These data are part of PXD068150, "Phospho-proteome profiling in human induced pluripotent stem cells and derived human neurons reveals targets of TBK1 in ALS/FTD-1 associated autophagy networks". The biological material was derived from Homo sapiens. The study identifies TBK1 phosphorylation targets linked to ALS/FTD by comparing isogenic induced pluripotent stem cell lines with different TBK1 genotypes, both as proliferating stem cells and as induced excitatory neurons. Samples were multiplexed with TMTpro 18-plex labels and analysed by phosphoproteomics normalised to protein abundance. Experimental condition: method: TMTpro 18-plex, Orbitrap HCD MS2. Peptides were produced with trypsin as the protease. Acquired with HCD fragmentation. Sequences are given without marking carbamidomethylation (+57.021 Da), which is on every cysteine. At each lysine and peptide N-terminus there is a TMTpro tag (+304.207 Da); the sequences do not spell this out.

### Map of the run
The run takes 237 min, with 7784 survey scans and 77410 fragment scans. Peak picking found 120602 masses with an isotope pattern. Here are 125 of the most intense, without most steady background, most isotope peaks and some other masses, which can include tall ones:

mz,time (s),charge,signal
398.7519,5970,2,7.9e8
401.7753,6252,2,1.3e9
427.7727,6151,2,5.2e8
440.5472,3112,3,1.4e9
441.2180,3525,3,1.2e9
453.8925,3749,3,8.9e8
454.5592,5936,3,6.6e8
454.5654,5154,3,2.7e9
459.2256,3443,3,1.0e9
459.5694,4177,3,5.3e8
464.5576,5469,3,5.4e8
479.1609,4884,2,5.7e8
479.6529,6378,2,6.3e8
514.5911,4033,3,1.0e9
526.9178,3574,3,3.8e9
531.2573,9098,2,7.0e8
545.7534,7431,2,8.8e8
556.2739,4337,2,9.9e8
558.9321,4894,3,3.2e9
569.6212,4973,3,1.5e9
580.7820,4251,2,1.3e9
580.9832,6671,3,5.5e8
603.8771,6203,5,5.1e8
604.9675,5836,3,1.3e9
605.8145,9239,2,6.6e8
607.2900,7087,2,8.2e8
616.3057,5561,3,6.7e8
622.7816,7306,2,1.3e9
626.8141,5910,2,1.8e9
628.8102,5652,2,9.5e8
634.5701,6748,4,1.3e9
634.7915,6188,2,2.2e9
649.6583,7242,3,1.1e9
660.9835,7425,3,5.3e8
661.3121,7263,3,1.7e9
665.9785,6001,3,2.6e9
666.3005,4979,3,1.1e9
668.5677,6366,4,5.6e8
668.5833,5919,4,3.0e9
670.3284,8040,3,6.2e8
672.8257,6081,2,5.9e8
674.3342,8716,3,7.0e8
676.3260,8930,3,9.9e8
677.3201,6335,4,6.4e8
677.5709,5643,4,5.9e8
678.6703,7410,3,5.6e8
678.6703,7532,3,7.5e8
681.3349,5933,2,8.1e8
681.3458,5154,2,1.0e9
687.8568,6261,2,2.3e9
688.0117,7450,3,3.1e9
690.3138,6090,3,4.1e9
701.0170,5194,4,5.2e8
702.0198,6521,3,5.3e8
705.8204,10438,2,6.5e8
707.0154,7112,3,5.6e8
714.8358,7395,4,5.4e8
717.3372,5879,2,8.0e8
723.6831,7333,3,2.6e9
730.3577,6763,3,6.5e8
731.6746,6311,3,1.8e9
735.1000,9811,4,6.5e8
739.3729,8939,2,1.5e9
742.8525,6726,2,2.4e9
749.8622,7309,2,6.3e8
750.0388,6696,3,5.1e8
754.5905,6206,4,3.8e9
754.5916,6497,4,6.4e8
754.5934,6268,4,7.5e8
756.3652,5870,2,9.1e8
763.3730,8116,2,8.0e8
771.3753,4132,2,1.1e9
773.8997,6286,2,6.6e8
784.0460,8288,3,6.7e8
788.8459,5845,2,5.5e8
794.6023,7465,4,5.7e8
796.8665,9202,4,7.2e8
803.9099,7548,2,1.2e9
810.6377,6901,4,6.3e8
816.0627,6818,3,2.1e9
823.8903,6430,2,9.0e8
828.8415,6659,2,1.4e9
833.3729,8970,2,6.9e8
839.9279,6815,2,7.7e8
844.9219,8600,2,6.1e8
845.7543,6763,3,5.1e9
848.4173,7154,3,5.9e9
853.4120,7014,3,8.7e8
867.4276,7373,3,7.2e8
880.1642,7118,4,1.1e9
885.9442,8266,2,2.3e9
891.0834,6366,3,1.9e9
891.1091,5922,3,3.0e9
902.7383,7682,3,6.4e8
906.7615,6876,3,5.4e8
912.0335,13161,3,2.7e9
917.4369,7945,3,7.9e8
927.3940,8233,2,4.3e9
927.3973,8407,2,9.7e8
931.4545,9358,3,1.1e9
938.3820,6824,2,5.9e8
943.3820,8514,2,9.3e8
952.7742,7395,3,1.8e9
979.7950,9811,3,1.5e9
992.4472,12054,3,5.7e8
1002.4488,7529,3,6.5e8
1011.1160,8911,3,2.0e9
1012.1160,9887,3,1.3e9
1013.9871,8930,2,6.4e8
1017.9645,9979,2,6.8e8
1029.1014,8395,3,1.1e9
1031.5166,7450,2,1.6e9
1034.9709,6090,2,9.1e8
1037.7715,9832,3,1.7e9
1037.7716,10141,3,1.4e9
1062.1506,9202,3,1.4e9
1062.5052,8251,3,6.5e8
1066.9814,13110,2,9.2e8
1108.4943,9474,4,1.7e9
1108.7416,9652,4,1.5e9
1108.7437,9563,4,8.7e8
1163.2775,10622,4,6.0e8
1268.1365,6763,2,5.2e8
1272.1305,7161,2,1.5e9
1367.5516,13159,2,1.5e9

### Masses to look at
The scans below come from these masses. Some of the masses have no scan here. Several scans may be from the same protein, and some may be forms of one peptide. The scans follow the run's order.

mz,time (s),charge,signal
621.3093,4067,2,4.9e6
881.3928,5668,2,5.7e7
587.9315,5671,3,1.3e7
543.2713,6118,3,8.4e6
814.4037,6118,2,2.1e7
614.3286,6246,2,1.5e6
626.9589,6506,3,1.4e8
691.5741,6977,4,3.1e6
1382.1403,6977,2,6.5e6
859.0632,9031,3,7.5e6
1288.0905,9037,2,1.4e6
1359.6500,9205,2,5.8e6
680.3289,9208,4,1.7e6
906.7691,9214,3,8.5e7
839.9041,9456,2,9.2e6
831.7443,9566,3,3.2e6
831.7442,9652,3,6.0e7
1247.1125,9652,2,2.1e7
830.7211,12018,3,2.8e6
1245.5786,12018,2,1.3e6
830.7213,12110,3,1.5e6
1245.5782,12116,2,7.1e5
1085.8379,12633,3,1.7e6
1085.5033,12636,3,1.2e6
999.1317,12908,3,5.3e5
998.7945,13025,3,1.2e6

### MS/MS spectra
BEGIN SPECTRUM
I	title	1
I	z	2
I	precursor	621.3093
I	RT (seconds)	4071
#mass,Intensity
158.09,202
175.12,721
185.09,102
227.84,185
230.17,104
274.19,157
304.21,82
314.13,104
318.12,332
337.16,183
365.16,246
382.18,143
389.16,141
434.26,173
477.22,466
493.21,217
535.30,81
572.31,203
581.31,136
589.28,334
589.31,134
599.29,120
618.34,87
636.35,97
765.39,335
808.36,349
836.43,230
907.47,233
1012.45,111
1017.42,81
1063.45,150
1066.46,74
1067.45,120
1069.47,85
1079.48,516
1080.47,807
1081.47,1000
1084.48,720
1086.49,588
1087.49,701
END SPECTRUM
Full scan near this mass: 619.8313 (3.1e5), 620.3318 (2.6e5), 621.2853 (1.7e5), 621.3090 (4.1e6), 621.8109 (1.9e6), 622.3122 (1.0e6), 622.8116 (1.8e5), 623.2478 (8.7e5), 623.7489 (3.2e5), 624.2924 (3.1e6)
Candidate peptides:
- ETTEAACR | near certain
Matched peaks:
- y1, 175.12
- y4, 477.22
- y7, 808.36
- b4, 765.39
- y2-NH3, 318.12
- b6, 907.47
- b5, 836.43
- y1-NH3, 158.09
- b1, 434.26
- y3-NH3, 389.16
- b3, 636.35
- b3-H2O, 618.34
- b2, 535.30

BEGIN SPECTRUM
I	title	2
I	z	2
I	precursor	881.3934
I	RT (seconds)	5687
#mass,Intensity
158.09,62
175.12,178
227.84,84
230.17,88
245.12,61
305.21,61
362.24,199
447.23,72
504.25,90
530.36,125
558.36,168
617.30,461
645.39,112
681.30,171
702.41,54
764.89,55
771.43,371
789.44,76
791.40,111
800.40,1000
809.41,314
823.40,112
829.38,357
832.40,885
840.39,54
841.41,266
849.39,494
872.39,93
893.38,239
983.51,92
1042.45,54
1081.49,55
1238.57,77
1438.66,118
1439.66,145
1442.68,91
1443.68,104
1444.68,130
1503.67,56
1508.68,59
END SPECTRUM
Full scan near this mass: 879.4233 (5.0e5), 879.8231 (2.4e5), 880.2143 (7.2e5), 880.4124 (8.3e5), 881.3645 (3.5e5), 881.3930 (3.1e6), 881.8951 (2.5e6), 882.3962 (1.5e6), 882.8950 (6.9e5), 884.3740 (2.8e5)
Candidate peptides:
- GPVSGS(+79.97)PDSM(+15.99)NASR | near certain
Matched peaks:
- parent-H3PO4++, 832.40
- parent-CH4SO++, 849.39
- y6-CH4SO, 617.30
- b6-H3PO4, 771.43
- y8-CH4SO, 829.38
- y8, 893.38
- b1, 362.24
- y1, 175.12
- y6, 681.30
- b3, 558.36
- a3, 530.36
- b4, 645.39
- parent-H2O++, 872.39
- b8-H3PO4, 983.51
- y4, 447.23
- y1-NH3, 158.09
- y2-NH3, 245.12
- intact tag, 305.21
- b8, 1081.49
- b5, 702.41

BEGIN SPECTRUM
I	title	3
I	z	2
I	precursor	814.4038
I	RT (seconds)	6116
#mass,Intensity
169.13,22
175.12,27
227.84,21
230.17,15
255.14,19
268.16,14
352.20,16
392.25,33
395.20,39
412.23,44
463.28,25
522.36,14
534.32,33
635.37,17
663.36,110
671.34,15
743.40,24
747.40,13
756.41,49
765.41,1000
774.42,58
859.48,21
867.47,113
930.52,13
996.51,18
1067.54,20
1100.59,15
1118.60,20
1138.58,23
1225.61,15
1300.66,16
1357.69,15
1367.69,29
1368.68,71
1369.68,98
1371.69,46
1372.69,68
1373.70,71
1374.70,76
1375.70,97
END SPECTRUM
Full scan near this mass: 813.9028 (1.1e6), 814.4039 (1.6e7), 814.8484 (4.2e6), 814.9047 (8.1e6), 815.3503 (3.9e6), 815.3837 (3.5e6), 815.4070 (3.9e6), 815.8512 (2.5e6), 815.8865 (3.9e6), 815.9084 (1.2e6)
Candidate peptides:
- SAAEPVASTPAS(+79.97)R | very likely
Matched peaks:
- parent-H3PO4++, 765.41
- y9-H3PO4, 867.47
- b4, 663.36
- y4-H3PO4, 412.23
- b1, 392.25
- b3, 534.32
- y1, 175.12
- b2, 463.28
- y12-H3PO4, 1138.58
- b6, 859.48
- y11-H3PO4, 1067.54
- b9, 1118.60
- y10-H3PO4, 996.51
- a4, 635.37
- b9-H2O, 1100.59
- y7-H3PO4, 671.34
- int(PVA), 268.16
- b7, 930.52

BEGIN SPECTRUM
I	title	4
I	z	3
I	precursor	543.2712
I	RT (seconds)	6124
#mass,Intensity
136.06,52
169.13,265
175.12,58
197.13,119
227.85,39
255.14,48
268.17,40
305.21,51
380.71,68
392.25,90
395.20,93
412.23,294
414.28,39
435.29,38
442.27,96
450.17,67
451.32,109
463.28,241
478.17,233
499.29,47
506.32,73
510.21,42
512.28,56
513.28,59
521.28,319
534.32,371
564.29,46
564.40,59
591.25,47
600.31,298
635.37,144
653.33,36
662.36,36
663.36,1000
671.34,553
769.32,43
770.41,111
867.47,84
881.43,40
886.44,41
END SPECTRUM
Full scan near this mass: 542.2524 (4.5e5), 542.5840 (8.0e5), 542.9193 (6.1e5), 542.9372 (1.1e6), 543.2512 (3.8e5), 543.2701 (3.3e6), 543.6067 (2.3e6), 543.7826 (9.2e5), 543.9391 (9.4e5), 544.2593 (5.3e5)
The same neutral mass as scan 3, in a different charge state and at about the same time. The peaks in common include that scan's b1, b2, b3, b4 and y1.
Candidate peptides:
- SAAEPVASTPAS(+79.97)R | near certain
Matched peaks:
- b4, 663.36
- y7-H3PO4, 671.34
- b3, 534.32
- y6-H3PO4, 600.31
- y4-H3PO4, 412.23
- int(PV-CO), 169.13
- b2, 463.28
- a4, 635.37
- int(PV), 197.13
- y8-H3PO4, 770.41
- b1, 392.25
- y9-H3PO4, 867.47
- a3, 506.32
- y5-H3PO4, 513.28
- y1, 175.12
- intact tag, 305.21
- y7, 769.32
- y4, 510.21
- int(PVA), 268.17
- a2, 435.29

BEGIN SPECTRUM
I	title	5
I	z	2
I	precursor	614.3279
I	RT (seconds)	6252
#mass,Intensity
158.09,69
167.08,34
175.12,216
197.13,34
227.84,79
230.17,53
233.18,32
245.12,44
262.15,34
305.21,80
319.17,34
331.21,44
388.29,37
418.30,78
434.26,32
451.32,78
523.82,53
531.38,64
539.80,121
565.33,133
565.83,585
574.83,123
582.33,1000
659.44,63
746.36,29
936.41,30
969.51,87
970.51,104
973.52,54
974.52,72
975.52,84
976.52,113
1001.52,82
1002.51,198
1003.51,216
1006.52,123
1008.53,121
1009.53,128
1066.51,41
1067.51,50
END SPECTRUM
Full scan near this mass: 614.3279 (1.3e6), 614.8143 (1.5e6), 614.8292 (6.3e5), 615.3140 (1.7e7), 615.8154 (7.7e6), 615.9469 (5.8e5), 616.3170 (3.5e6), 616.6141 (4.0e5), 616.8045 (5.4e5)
Candidate peptides:
- LLQCM(+15.99)SR | likely
Matched peaks:
- parent-CH4SO++, 582.33
- y1, 175.12
- intact tag, 305.21
- b1, 418.30
- y1-NH3, 158.09
- b2, 531.38
- b3, 659.44
- y2-NH3, 245.12
- y2, 262.15
- y6-CH4SO, 746.36

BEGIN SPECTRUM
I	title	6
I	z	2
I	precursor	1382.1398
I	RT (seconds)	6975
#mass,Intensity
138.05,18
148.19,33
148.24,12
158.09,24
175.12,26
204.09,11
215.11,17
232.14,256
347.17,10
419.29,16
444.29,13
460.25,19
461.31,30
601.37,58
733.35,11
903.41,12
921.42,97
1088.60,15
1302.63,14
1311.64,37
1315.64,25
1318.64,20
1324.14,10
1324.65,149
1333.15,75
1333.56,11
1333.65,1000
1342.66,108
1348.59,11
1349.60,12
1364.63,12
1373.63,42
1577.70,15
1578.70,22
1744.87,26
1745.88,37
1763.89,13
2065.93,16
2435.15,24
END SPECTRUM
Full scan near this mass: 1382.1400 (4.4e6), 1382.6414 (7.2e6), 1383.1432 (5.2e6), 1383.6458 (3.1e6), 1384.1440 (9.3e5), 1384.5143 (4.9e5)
Candidate peptides:
- RAS(+79.97)GLSTEGATGPSADTSGSELDGR | likely
- RASGLS(+79.97)TEGATGPSADTSGSELDGR | long shot
Matched peaks under the best match:
- y2, 232.14
- y9, 921.42
- parent-H3PO4++, 1333.15
- b3-H3PO4, 601.37
- parent-NH3++, 1373.63
- b16-H3PO4 iso1, 1745.88
- b1, 461.31
- b16-H3PO4, 1744.87
- y1, 175.12
- y1-NH3, 158.09
- y17 iso1, 1578.70
- y4, 460.25
- y2-NH3, 215.11
- b8-H3PO4, 1088.60
- y17, 1577.70
- y9-H2O, 903.41
- y14 iso1, 1349.60
- y14, 1348.59
- y7, 733.35
- y3, 347.17

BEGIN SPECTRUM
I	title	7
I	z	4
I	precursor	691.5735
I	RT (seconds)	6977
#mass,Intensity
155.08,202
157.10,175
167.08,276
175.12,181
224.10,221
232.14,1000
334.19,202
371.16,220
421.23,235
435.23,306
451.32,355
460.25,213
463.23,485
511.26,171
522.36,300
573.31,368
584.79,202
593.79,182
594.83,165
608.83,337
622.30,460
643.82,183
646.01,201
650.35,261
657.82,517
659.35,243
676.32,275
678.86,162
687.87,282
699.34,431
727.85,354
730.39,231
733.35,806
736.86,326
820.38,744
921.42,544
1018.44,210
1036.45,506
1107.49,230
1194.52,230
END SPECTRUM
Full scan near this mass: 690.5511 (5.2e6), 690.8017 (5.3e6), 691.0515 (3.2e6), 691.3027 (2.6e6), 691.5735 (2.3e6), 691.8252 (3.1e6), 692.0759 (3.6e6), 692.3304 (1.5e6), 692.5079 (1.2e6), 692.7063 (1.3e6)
Candidate peptides:
- RAS(+79.97)GLSTEGATGPSADTSGSELDGR | likely
- RASGLS(+79.97)TEGATGPSADTSGSELDGR | long shot
- RASGLST(+79.97)EGATGPSADTSGSELDGR | long shot
Matched peaks under the best match:
- y2, 232.14
- y7, 733.35
- y8, 820.38
- y9, 921.42
- b10++, 657.82
- y10, 1036.45
- b9++, 622.30
- b9-H3PO4++, 573.31
- b12-H2O++, 727.85
- b10-H3PO4++, 608.83
- b12++, 736.86
- b5++, 435.23
- b12-H3PO4++, 687.87
- y6, 676.32
- b11-H3PO4++, 659.35
- y12, 1194.52
- y11, 1107.49
- int(PSAD), 371.16
- y4, 460.25
- y10-H2O, 1018.44
- b8-H2O++, 584.79
- int(GP), 155.08
- b8++, 593.79
- y1, 175.12

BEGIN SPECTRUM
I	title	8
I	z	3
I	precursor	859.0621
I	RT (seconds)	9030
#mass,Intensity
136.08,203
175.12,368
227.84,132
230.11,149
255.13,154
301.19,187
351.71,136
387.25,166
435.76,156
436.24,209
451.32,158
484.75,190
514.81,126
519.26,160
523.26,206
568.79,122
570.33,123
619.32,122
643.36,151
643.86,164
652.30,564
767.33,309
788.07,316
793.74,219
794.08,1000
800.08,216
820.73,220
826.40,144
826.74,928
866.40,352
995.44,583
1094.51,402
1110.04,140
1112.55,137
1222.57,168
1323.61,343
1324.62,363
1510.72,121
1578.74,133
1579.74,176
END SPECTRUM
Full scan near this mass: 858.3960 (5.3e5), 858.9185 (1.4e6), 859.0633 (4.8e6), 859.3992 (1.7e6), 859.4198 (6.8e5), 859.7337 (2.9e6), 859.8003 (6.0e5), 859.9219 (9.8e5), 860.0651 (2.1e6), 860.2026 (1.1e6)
Candidate peptides:
- RAS(+79.97)TVS(+79.97)SVTQVEVDENAYR | very likely
- RAS(+79.97)TVSS(+79.97)VTQVEVDENAYR | long shot
Matched peaks under the best match:
- y8, 995.44
- y5, 652.30
- y9, 1094.51
- y1, 175.12
- y11 iso1, 1324.62
- y7, 866.40
- y11, 1323.61
- y6, 767.33
- y4, 523.26
- Imm-Y, 136.08
- b6-H3PO4++, 484.75
- b3-H3PO4++, 301.19
- y14-H3PO4 iso1, 1579.74
- y10, 1222.57
- int(TQ), 230.11
- parent-H3PO4+++, 826.40
- b4-H3PO4++, 351.71
- y14-H3PO4, 1578.74

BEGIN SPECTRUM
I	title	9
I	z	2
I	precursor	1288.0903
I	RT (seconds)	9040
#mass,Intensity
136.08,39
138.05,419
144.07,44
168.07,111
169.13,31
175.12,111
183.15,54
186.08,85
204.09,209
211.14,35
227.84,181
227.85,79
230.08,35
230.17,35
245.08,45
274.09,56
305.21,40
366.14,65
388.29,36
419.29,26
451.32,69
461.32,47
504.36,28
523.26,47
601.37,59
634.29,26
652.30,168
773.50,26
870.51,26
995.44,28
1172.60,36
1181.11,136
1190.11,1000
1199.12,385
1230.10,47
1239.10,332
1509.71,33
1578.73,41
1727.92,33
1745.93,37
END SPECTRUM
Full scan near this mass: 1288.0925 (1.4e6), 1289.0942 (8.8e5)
Same neutral mass as scan 8, at another charge and at about the same time. Recurring here: scan 8's y1, y4, y5 and y8.
Candidate peptides:
- RAS(+79.97)TVS(+79.97)SVTQVEVDENAYR | toss-up
- RAS(+79.97)TVSSVT(+79.97)QVEVDENAYR | long shot
- RAS(+79.97)T(+79.97)VSSVTQVEVDENAYR | long shot
Matched peaks under the best match:
- parent-H3PO4++, 1239.10
- y5, 652.30
- y1, 175.12
- b3-H3PO4, 601.37
- y4, 523.26
- b1, 461.32
- y14-H3PO4, 1578.73
- intact tag, 305.21
- Imm-Y, 136.08
- y13, 1509.71
- a2, 504.36
- y8, 995.44
- y5-H2O, 634.29

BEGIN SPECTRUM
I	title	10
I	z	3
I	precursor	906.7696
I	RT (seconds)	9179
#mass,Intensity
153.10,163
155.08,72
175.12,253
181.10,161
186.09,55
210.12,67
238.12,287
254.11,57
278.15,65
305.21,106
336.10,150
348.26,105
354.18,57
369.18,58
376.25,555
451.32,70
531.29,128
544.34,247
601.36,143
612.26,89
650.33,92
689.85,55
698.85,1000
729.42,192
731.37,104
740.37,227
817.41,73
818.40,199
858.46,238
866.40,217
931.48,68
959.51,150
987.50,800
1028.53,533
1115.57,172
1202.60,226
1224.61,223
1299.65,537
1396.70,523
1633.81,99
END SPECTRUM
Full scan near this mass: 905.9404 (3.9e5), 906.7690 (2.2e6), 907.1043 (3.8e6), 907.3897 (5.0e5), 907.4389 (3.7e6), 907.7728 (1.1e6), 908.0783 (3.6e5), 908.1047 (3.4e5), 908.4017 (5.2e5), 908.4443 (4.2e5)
Candidate peptides:
- APAGQEEPGT(+79.97)PPSSPLSAEQLDR | near certain
Matched peaks:
- y13++, 698.85
- b7, 987.50
- b1, 376.25
- y12, 1299.65
- y9, 1028.53
- y13, 1396.70
- y1, 175.12
- b3, 544.34
- b6, 858.46
- y14-H3PO4++, 740.37
- y11, 1202.60
- b10-H3PO4, 1224.61
- y16++, 866.40
- y7, 818.40
- b5, 729.42
- y10, 1115.57
- a7, 959.51
- int(PGT(+79.97)), 336.10
- b4, 601.36
- y4, 531.29
- intact tag, 305.21
- a1, 348.26
- y6, 731.37
- y16-H3PO4, 1633.81
- y12++, 650.33
- int(PAGQEE), 612.26
- y16-H3PO4++, 817.41
- int(PG), 155.08
- y8, 931.48
- int(PPSS), 369.18
- int(PAGQ), 354.18
- y13-H2O++, 689.85
- int(GQ), 186.09

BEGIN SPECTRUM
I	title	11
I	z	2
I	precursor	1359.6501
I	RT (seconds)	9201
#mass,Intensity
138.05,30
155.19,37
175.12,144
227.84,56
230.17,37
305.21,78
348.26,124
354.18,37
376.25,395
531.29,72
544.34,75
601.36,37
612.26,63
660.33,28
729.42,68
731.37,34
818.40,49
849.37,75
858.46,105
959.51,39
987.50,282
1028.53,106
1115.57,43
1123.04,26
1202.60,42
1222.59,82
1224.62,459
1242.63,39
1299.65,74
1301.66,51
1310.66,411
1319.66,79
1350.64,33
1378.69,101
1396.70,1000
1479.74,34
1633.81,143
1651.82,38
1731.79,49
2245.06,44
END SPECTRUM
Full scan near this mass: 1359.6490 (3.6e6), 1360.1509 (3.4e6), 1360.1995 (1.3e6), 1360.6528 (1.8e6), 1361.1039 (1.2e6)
The same neutral mass as scan 10, in a different charge state and at about the same time. Recurring here: that scan's y4, y6, y7, y9, y10, y11, y12 and y13.
Candidate peptides:
- APAGQEEPGT(+79.97)PPSSPLSAEQLDR | near certain
Matched peaks:
- y13, 1396.70
- b10-H3PO4, 1224.62
- parent-H3PO4++, 1310.66
- b1, 376.25
- b7, 987.50
- y1, 175.12
- y16-H3PO4, 1633.81
- a1, 348.26
- y9, 1028.53
- b6, 858.46
- y13-H2O, 1378.69
- intact tag, 305.21
- b3, 544.34
- y12, 1299.65
- y4, 531.29
- b5, 729.42
- int(PAGQEE), 612.26
- y16, 1731.79
- y7, 818.40
- y22-H3PO4, 2245.06
- y10, 1115.57
- y11, 1202.60
- a7, 959.51
- int(PAGQ), 354.18
- b4, 601.36
- y6, 731.37
- y14-H3PO4, 1479.74
- parent-H2O++, 1350.64
- y5, 660.33
- y22-H3PO4++, 1123.04

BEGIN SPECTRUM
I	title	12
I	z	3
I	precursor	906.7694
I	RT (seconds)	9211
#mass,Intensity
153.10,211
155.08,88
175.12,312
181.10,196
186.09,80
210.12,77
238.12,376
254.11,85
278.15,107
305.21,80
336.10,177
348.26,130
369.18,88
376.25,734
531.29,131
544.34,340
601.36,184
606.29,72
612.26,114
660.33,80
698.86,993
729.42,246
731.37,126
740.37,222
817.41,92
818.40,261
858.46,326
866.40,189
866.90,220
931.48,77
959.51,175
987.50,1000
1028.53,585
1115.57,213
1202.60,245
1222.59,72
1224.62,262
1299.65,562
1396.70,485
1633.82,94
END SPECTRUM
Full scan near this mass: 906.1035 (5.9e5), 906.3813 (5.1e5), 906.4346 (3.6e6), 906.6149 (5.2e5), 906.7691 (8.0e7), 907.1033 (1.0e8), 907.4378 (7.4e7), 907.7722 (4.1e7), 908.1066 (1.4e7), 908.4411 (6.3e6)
The same precursor as scan 10. Shared peaks include scan 10's y8, y9, y10, y11, y12, y13, y13++ and y16++.
Candidate peptides:
- APAGQEEPGT(+79.97)PPSSPLSAEQLDR | near certain
Matched peaks:
- b7, 987.50
- y13++, 698.86
- b1, 376.25
- y9, 1028.53
- y12, 1299.65
- y13, 1396.70
- b3, 544.34
- b6, 858.46
- y1, 175.12
- b10-H3PO4, 1224.62
- y7, 818.40
- b5, 729.42
- y11, 1202.60
- y14-H3PO4++, 740.37
- y16++ iso1, 866.90
- y10, 1115.57
- y16++, 866.40
- b4, 601.36
- int(PGT(+79.97)), 336.10
- a7, 959.51
- y4, 531.29
- a1, 348.26
- y6, 731.37
- int(PAGQEE), 612.26
- y16-H3PO4, 1633.82
- y16-H3PO4++, 817.41
- int(PG), 155.08
- int(PPSS), 369.18
- int(GQ), 186.09
- intact tag, 305.21
- y5, 660.33
- y8, 931.48

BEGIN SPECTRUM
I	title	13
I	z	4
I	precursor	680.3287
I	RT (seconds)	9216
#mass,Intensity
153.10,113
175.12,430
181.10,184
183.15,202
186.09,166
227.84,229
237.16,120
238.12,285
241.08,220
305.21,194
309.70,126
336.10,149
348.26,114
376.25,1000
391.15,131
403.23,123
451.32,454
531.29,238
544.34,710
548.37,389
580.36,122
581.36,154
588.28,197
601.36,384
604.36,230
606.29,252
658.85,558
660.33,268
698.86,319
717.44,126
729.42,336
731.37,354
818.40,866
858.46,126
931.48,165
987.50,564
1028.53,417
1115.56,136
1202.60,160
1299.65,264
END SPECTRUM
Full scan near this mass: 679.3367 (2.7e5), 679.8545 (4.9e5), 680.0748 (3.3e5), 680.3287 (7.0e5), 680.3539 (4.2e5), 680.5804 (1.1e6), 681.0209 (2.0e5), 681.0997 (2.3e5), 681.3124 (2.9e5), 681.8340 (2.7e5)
Same neutral mass as scan 11, at another charge and at about the same time. Shared peaks include scan 11's y4, y5, y6, y7, y9, y10, y11 and y12.
Candidate peptides:
- APAGQEEPGT(+79.97)PPSSPLSAEQLDR | near certain
Matched peaks:
- b1, 376.25
- y7, 818.40
- b3, 544.34
- b7, 987.50
- y1, 175.12
- y9, 1028.53
- b4, 601.36
- y6, 731.37
- b5, 729.42
- y13++, 698.86
- y5, 660.33
- y12, 1299.65
- y4, 531.29
- intact tag, 305.21
- int(GQ), 186.09
- y8, 931.48
- y11, 1202.60
- int(PGT(+79.97)), 336.10
- y10, 1115.56
- b6, 858.46
- y3, 403.23
- a1, 348.26

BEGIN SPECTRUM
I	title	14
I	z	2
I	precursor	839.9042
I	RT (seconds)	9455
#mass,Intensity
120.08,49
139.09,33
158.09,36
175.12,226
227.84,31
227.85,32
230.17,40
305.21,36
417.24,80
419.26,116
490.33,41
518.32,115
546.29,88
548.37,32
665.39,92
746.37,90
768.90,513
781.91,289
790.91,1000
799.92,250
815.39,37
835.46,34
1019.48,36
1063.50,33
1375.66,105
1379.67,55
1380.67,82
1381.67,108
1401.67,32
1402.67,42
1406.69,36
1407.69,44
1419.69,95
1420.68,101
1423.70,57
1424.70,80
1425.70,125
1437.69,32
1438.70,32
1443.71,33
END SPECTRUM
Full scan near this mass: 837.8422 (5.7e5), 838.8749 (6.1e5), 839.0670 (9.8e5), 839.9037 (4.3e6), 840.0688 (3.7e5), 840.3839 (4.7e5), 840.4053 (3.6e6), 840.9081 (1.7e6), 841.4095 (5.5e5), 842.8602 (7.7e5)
Candidate peptides:
- NVFTS(+79.97)AEELER | very likely
- NVFT(+79.97)SAEELER | long shot
Matched peaks under the best match:
- parent-H3PO4++, 790.91
- y1, 175.12
- b1, 419.26
- b2, 518.32
- b3, 665.39
- y6, 746.37
- y4, 546.29
- y3, 417.24
- Imm-F, 120.08
- a2, 490.33
- y7-H3PO4, 815.39
- y1-NH3, 158.09
- intact tag, 305.21
- b5-H3PO4, 835.46
- y9-H3PO4, 1063.50

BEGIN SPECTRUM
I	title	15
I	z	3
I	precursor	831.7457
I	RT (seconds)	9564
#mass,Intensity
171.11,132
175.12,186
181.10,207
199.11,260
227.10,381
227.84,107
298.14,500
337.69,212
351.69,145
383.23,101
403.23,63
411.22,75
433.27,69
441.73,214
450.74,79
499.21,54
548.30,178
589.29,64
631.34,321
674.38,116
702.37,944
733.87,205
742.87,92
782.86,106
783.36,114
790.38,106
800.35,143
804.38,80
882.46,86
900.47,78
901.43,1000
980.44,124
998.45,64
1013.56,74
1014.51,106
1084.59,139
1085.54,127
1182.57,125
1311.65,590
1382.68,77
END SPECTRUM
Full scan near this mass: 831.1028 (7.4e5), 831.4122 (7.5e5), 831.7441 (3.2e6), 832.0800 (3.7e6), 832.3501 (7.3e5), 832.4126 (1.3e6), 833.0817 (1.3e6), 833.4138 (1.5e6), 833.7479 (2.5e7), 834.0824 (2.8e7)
Candidate peptides:
- GADT(+79.97)APTLAPEALPSQGEVER | near certain
Matched peaks:
- y8, 901.43
- b5-H3PO4, 702.37
- y12, 1311.65
- int(APE), 298.14
- int(PE), 227.10
- b4-H3PO4, 631.34
- int(PT), 199.11
- int(PT-H2O), 181.10
- y1, 175.12
- b3, 548.30
- b5, 800.35
- b9-H3PO4, 1084.59
- int(PT-CO), 171.11
- b9, 1182.57
- b7-H2O, 980.44
- y9, 1014.51
- int(APTL), 383.23
- y7, 804.38
- b7-H3PO4, 900.47
- y13, 1382.68
- int(LAPE), 411.22
- b8-H3PO4, 1013.56
- b2, 433.27
- y5, 589.29
- b7, 998.45
- y3, 403.23
- int(PSQGE), 499.21

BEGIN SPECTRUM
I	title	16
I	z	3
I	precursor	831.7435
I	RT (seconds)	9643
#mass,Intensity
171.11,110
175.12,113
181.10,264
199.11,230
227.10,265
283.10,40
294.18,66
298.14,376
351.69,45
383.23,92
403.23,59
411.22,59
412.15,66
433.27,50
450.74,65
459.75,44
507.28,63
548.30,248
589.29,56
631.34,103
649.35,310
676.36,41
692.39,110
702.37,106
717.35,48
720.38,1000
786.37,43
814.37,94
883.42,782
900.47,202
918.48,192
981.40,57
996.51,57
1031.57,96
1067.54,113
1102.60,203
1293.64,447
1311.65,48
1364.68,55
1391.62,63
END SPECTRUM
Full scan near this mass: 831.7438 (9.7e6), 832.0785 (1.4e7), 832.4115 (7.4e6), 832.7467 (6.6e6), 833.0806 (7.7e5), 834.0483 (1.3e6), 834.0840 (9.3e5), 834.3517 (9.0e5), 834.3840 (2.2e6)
Same precursor as scan 15. A modification may sit on another residue here, which would move the fragments between the two sites. Shared peaks include that scan's b2, b3, y1, y3 and y5.
Candidate peptides:
- GADTAPTLAPEALPS(+79.97)QGEVER | near certain
Matched peaks:
- b5, 720.38
- y8-H3PO4, 883.42
- y12-H3PO4, 1293.64
- int(APE), 298.14
- b4, 649.35
- int(PE), 227.10
- int(PT-H2O), 181.10
- b3, 548.30
- int(PT), 199.11
- b9, 1102.60
- b7-H2O, 900.47
- b7, 918.48
- y10-H3PO4, 1067.54
- y1, 175.12
- a5, 692.39
- int(PT-CO), 171.11
- b5-H2O, 702.37
- b4-H2O, 631.34
- b8, 1031.57
- int(APTL), 383.23
- y12, 1391.62
- y3, 403.23
- int(LAPE), 411.22
- y8, 981.40
- y9-H3PO4, 996.51
- y5, 589.29
- y13-H3PO4, 1364.68
- b2, 433.27
- y6, 717.35
- y7-H3PO4, 786.37

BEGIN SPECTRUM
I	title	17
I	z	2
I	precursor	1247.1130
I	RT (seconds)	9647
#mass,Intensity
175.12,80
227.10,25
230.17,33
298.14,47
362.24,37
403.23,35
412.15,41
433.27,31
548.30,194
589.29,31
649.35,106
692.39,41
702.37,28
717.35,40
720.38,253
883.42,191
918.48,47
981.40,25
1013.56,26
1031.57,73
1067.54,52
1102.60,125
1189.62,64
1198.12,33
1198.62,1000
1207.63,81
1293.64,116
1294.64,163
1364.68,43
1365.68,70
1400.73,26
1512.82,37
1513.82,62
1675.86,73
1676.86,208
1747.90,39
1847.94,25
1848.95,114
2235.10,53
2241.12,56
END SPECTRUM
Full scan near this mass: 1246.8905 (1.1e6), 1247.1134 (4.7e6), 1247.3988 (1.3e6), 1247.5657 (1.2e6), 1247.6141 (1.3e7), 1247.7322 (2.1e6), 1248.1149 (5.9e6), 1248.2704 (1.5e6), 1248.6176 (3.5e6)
The same neutral mass as scan 16, in a different charge state and at about the same time. The peaks in common include that scan's b7, b8, b9, y1, y3, y5, y6 and y8.
Candidate peptides:
- GADTAPTLAPEALPS(+79.97)QGEVER | near certain
Matched peaks:
- b5, 720.38
- b3, 548.30
- y8-H3PO4, 883.42
- y12-H3PO4 iso1, 1294.64
- b9, 1102.60
- y12-H3PO4, 1293.64
- b4, 649.35
- y1, 175.12
- y16-H3PO4, 1675.86
- b8, 1031.57
- y13-H3PO4 iso1, 1365.68
- b13 iso1, 1513.82
- y10-H3PO4, 1067.54
- int(APE), 298.14
- b7, 918.48
- y13-H3PO4, 1364.68
- a5, 692.39
- y6, 717.35
- b1, 362.24
- b13, 1512.82
- y3, 403.23
- parent-H3PO4++, 1198.12
- b2, 433.27
- y5, 589.29
- b5-H2O, 702.37
- b8-H2O, 1013.56
- int(PE), 227.10
- y8, 981.40
- y18-H3PO4, 1847.94

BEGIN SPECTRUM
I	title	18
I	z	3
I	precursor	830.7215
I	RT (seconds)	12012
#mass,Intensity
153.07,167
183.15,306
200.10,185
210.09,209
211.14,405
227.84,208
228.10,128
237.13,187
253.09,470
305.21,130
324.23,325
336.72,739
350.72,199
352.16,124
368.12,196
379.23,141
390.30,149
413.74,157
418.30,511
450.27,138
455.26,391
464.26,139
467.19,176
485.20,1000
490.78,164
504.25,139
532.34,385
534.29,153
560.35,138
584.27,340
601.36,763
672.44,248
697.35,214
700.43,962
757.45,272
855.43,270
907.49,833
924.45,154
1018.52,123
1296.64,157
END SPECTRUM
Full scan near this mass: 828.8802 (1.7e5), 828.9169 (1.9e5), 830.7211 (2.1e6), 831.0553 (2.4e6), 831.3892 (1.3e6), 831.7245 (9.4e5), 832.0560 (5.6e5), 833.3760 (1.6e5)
Candidate peptides:
- INS(+79.97)VGS(+79.97)TASSSQPLLVHDDV | likely
- INS(+79.97)VGST(+79.97)ASSSQPLLVHDDV | long shot
Matched peaks under the best match:
- y4, 485.20
- b4-H3PO4, 700.43
- y8, 907.49
- b3-H3PO4, 601.36
- b1, 418.30
- int(HD), 253.09
- int(PL), 211.14
- b2, 532.34
- y5, 584.27
- int(PLL), 324.23
- int(PL-CO), 183.15
- b5-H3PO4, 757.45
- b5, 855.43
- y6, 697.35
- int(HDD), 368.12
- int(VH), 237.13
- y4-H2O, 467.19
- y12, 1296.64
- b6-H3PO4, 924.45
- a1, 390.30
- int(PLLVH), 560.35
- intact tag, 305.21
- int(VHD), 352.16
- y9-NH3, 1018.52

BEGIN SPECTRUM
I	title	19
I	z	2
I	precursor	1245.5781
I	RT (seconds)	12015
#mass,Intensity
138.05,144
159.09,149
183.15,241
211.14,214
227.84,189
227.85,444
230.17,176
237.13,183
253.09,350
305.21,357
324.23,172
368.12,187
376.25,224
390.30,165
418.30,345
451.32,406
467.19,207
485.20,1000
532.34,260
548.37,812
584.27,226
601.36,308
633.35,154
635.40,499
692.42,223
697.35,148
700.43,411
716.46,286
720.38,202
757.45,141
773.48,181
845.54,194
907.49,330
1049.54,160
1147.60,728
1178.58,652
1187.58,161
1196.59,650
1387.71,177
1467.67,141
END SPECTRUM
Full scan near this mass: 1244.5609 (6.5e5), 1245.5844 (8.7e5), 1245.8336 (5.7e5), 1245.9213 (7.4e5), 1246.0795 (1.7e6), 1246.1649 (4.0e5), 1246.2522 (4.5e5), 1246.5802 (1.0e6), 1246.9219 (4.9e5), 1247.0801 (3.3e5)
Candidate peptides:
- INS(+79.97)VGSTASS(+79.97)SQPLLVHDDV | long shot
- INS(+79.97)VGSTAS(+79.97)SSQPLLVHDDV | long shot
- INS(+79.97)VGSTASSS(+79.97)QPLLVHDDV | long shot
- INS(+79.97)VGS(+79.97)TASSSQPLLVHDDV | long shot
Matched peaks under the best match:
- y4, 485.20
- parent-H3PO4++, 1196.59
- b4-H3PO4, 700.43
- intact tag, 305.21
- b1, 418.30
- y8, 907.49
- b3-H3PO4, 601.36
- b2, 532.34
- y5, 584.27
- y4-H2O, 467.19
- int(HDD), 368.12
- int(PLL), 324.23
- a1, 390.30
- y6, 697.35
- b5-H3PO4, 757.45

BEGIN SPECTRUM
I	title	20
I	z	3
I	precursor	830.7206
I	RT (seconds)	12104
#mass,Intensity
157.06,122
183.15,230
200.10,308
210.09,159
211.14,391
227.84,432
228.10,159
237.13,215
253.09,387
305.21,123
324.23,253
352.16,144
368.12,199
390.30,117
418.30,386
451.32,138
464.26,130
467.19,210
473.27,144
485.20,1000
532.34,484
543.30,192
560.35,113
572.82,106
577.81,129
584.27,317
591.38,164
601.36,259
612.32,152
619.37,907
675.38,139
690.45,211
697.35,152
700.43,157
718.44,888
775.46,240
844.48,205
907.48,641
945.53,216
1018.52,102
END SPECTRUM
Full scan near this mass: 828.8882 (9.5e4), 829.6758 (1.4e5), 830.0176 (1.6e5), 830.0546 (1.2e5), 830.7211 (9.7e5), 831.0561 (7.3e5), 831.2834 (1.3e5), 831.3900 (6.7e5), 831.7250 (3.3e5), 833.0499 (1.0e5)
Candidate peptides:
- INSVGS(+79.97)TAS(+79.97)SSQPLLVHDDV | long shot
- INSVGS(+79.97)TASS(+79.97)SQPLLVHDDV | long shot
- INSVGS(+79.97)TASSS(+79.97)QPLLVHDDV | long shot
- INSVGST(+79.97)ASS(+79.97)SQPLLVHDDV | long shot
Matched peaks under the best match:
- y4, 485.20
- b3, 619.37
- b4, 718.44
- y8, 907.48
- b2, 532.34
- int(PL), 211.14
- int(HD), 253.09
- b1, 418.30
- y5, 584.27
- b3-H2O, 601.36
- int(PLL), 324.23
- b5, 775.46
- int(PL-CO), 183.15
- b7-H3PO4, 945.53
- int(VH), 237.13
- a4, 690.45
- y4-H2O, 467.19
- b6-H3PO4, 844.48
- int(HDD), 368.12
- a3, 591.38
- b4-H2O, 700.43
- y6, 697.35
- int(VHD), 352.16
- int(PLLVHD), 675.38
- intact tag, 305.21
- a1, 390.30
- int(PLLVH), 560.35
- y9-NH3, 1018.52

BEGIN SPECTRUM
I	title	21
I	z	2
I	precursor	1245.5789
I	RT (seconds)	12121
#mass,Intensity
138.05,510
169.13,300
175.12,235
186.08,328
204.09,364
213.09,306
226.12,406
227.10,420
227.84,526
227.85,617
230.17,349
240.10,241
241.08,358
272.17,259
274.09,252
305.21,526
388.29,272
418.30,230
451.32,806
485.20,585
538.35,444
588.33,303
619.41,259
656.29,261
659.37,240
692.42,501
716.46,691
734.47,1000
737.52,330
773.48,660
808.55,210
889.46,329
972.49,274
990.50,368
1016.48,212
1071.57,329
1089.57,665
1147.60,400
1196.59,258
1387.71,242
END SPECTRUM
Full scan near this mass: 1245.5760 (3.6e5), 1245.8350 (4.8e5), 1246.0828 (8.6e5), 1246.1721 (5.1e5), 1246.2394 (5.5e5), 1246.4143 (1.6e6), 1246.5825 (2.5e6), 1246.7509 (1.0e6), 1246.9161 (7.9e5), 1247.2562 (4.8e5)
Candidate peptides:
- INS(+79.97)VGS(+79.97)TASSSQPLLVHDDV | long shot
- INSVGS(+79.97)TASS(+79.97)SQPLLVHDDV | long shot
- INSVGS(+79.97)TAS(+79.97)SSQPLLVHDDV | long shot
- INS(+79.97)VGSTAS(+79.97)SSQPLLVHDDV | long shot
Matched peaks under the best match:
- y4, 485.20
- intact tag, 305.21
- parent-H3PO4++, 1196.59
- b1, 418.30

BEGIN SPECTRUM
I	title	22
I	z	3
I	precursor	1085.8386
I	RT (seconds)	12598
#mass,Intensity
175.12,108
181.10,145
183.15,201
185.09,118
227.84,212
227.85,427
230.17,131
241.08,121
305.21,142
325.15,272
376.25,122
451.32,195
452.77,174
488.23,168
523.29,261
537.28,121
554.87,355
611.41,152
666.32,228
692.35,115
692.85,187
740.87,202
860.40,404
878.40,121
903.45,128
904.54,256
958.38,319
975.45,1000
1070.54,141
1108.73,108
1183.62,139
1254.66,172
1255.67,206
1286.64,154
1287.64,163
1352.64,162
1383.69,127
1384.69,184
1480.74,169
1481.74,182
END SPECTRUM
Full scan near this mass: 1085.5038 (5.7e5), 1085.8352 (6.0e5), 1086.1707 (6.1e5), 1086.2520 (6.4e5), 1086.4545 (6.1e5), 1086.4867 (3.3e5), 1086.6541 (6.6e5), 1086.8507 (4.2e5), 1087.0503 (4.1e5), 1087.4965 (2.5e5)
Candidate peptides:
- AGS(+79.97)NEDPILAPSGT(+79.97)PPPTIPPDETFGGR via the M+1 peak | likely
- AGS(+79.97)NEDPILAPS(+79.97)GTPPPTIPPDETFGGR via the M+1 peak | long shot
Matched peaks under the best match:
- y9, 975.45
- b6-H3PO4, 860.40
- b6, 958.38
- y6-NH3++, 325.15
- y6, 666.32
- b10-H3PO4 iso1, 1255.67
- y14++, 740.87
- y13++ iso1, 692.85
- y13 iso1, 1384.69
- y14 iso1, 1481.74
- b10-H3PO4, 1254.66
- y14, 1480.74
- y9++, 488.23
- y12 iso1, 1287.64
- b10, 1352.64
- y12, 1286.64
- intact tag, 305.21
- b8-H3PO4, 1070.54
- b9-H3PO4, 1183.62
- y13, 1383.69
- b1, 376.25
- y8, 878.40
- y5, 537.28
- int(PS), 185.09
- y13++, 692.35
- y1, 175.12

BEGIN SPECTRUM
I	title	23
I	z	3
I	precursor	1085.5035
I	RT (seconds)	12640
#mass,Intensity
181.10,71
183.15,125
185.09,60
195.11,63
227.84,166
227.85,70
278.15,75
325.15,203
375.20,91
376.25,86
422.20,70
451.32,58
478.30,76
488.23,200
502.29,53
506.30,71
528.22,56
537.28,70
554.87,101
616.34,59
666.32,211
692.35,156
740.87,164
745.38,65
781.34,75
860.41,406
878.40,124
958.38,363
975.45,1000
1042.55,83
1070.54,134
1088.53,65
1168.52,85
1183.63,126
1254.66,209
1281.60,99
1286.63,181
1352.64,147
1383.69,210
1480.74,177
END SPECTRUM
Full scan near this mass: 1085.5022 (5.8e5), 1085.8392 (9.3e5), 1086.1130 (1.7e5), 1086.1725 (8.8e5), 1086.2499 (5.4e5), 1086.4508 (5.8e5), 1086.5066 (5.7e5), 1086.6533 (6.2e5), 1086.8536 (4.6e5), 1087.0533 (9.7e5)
Candidate peptides:
- AGS(+79.97)NEDPILAPSGT(+79.97)PPPTIPPDETFGGR | likely
- AGS(+79.97)NEDPILAPS(+79.97)GTPPPTIPPDETFGGR | long shot
Matched peaks under the best match:
- y9, 975.45
- b6-H3PO4, 860.41
- b6, 958.38
- y6, 666.32
- y13, 1383.69
- b10-H3PO4, 1254.66
- y6-NH3++, 325.15
- y9++, 488.23
- y12, 1286.63
- y14, 1480.74
- y14++, 740.87
- y13++, 692.35
- b10, 1352.64
- b8-H3PO4, 1070.54
- b9-H3PO4, 1183.63
- y8, 878.40
- b9, 1281.60
- b1, 376.25
- b8, 1168.52
- y7, 781.34
- int(PPPTI), 506.30
- y5, 537.28
- y10, 1088.53
- b5-H3PO4, 745.38
- int(PP), 195.11
- int(PS), 185.09
- b4-H3PO4, 616.34
- b3-H3PO4, 502.29

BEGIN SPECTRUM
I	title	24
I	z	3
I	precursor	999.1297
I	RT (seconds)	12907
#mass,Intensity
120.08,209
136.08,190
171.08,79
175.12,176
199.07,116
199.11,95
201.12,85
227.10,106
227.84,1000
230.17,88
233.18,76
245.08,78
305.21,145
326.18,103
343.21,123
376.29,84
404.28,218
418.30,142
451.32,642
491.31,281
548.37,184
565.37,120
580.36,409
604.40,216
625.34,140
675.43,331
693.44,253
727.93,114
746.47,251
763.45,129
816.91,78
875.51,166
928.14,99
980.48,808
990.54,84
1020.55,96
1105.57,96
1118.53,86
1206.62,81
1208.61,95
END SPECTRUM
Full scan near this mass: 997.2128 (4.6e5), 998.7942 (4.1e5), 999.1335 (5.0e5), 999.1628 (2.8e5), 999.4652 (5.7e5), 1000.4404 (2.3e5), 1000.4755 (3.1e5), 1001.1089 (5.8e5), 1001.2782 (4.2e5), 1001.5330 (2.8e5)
Candidate peptides:
- VSIAAEDDTLDNT(+79.97)FS(+79.97)EELEK via the M+1 peak | likely
- VSIAAEDDT(+79.97)LDNTFS(+79.97)EELEK via the M+1 peak | long shot
Matched peaks under the best match:
- y1, 451.32
- y2, 580.36
- b4, 675.43
- b2, 491.31
- y3, 693.44
- b5, 746.47
- b1, 404.28
- b3, 604.40
- Imm-F, 120.08
- b6, 875.51
- intact tag, 305.21
- y6-H3PO4, 1020.55
- b8, 1105.57
- y6, 1118.53
- int(SI), 201.12
- b7, 990.54
- a1, 376.29
- b9, 1206.62
- int(ED), 245.08

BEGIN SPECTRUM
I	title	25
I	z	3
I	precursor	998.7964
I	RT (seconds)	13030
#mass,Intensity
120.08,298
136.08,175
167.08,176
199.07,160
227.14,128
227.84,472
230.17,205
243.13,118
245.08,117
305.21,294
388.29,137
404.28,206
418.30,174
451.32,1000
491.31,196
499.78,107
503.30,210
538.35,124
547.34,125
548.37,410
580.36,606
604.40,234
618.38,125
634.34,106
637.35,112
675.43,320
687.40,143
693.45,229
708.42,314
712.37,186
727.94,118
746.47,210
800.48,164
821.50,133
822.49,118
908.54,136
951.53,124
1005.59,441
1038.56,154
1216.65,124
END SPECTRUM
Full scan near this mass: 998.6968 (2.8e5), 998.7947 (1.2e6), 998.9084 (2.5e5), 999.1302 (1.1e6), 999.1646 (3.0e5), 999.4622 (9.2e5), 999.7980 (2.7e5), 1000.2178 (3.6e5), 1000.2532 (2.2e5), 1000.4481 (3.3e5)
Candidate peptides:
- VSIAAEDDT(+79.97)LDNT(+79.97)FSEELEK | very likely
- VSIAAEDDT(+79.97)LDNTFS(+79.97)EELEK | long shot
Matched peaks under the best match:
- y1, 451.32
- y2, 580.36
- b4, 675.43
- Imm-F, 120.08
- intact tag, 305.21
- b3, 604.40
- y3, 693.45
- b5, 746.47
- b1, 404.28
- b2, 491.31
- y6, 1038.56
- y5, 951.53
- y4, 822.49
- int(EL), 243.13
- int(ED), 245.08

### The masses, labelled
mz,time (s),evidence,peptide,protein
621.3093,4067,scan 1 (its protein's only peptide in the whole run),ETTEAACR,GSTK1 (rests on one peptide)
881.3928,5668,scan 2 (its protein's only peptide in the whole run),GPVSGS(+79.97)PDSM(+15.99)NASR,IKBKB (rests on one peptide)
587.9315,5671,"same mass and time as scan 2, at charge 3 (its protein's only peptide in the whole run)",GPVSGS(+79.97)PDSM(+15.99)NASR,IKBKB (rests on one peptide)
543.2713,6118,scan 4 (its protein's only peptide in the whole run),SAAEPVASTPAS(+79.97)R,CSNK1E (rests on one peptide)
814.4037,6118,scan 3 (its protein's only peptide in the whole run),SAAEPVASTPAS(+79.97)R,CSNK1E (rests on one peptide)
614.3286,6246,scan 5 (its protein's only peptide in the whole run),LLQCM(+15.99)SR (uncertain),"EXOSC10, if the peptide is right (rests on one peptide)"
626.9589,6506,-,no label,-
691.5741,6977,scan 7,RAS(+79.97)GLSTEGATGPSADTSGSELDGR (site uncertain),NET1
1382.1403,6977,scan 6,RAS(+79.97)GLSTEGATGPSADTSGSELDGR (site uncertain),NET1
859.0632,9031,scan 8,RAS(+79.97)TVS(+79.97)SVTQVEVDENAYR (site uncertain),NET1
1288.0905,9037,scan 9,RAS(+79.97)TVS(+79.97)SVTQVEVDENAYR (uncertain),"NET1, if the peptide is right"
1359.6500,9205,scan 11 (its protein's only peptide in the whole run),APAGQEEPGT(+79.97)PPSSPLSAEQLDR,UNG (rests on one peptide)
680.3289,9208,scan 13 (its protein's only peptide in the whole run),APAGQEEPGT(+79.97)PPSSPLSAEQLDR,UNG (rests on one peptide)
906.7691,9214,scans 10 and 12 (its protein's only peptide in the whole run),APAGQEEPGT(+79.97)PPSSPLSAEQLDR,UNG (rests on one peptide)
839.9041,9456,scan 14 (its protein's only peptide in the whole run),NVFTS(+79.97)AEELER (site uncertain),EVA1A (or a close relative) (rests on one peptide)
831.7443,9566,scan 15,GADT(+79.97)APTLAPEALPSQGEVER,PELP1
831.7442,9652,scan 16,GADTAPTLAPEALPS(+79.97)QGEVER,PELP1
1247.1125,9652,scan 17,GADTAPTLAPEALPS(+79.97)QGEVER,PELP1
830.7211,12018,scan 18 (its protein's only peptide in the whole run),INS(+79.97)VGS(+79.97)TASSSQPLLVHDDV (site uncertain),KIT (rests on one peptide)
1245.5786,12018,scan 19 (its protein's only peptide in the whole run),INS(+79.97)VGSTASS(+79.97)SQPLLVHDDV (only a guess),"KIT, if the peptide is right (rests on one peptide)"
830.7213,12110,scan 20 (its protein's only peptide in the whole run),INSVGS(+79.97)TAS(+79.97)SSQPLLVHDDV (site uncertain),KIT (rests on one peptide)
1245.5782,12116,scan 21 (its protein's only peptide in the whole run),INS(+79.97)VGS(+79.97)TASSSQPLLVHDDV (only a guess),"KIT, if the peptide is right (rests on one peptide)"
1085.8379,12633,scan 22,AGS(+79.97)NEDPILAPSGT(+79.97)PPPTIPPDETFGGR via the M+1 peak (site uncertain),PELP1
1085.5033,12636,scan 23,AGS(+79.97)NEDPILAPSGT(+79.97)PPPTIPPDETFGGR (site uncertain),PELP1
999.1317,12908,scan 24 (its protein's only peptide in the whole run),VSIAAEDDTLDNT(+79.97)FS(+79.97)EELEK via the M+1 peak (site uncertain),CEP350 (rests on one peptide)
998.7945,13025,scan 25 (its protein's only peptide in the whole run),VSIAAEDDT(+79.97)LDNT(+79.97)FSEELEK (site uncertain),CEP350 (rests on one peptide)

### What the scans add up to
- Scans 6, 7 and 8: 2 peptides of Neuroepithelial cell-transforming gene 1 protein (NET1, Q7Z628). These scans cover residues 19-43 and 537-555 of its 596 residues. Scan 9 may belong here too.
- Scans 15, 16, 17, 22 and 23: 2 peptides of Proline-, glutamic acid- and leucine-rich protein 1 (PELP1, Q8IZL8). These scans cover residues 732-759 and 1019-1039 of its 1130 residues.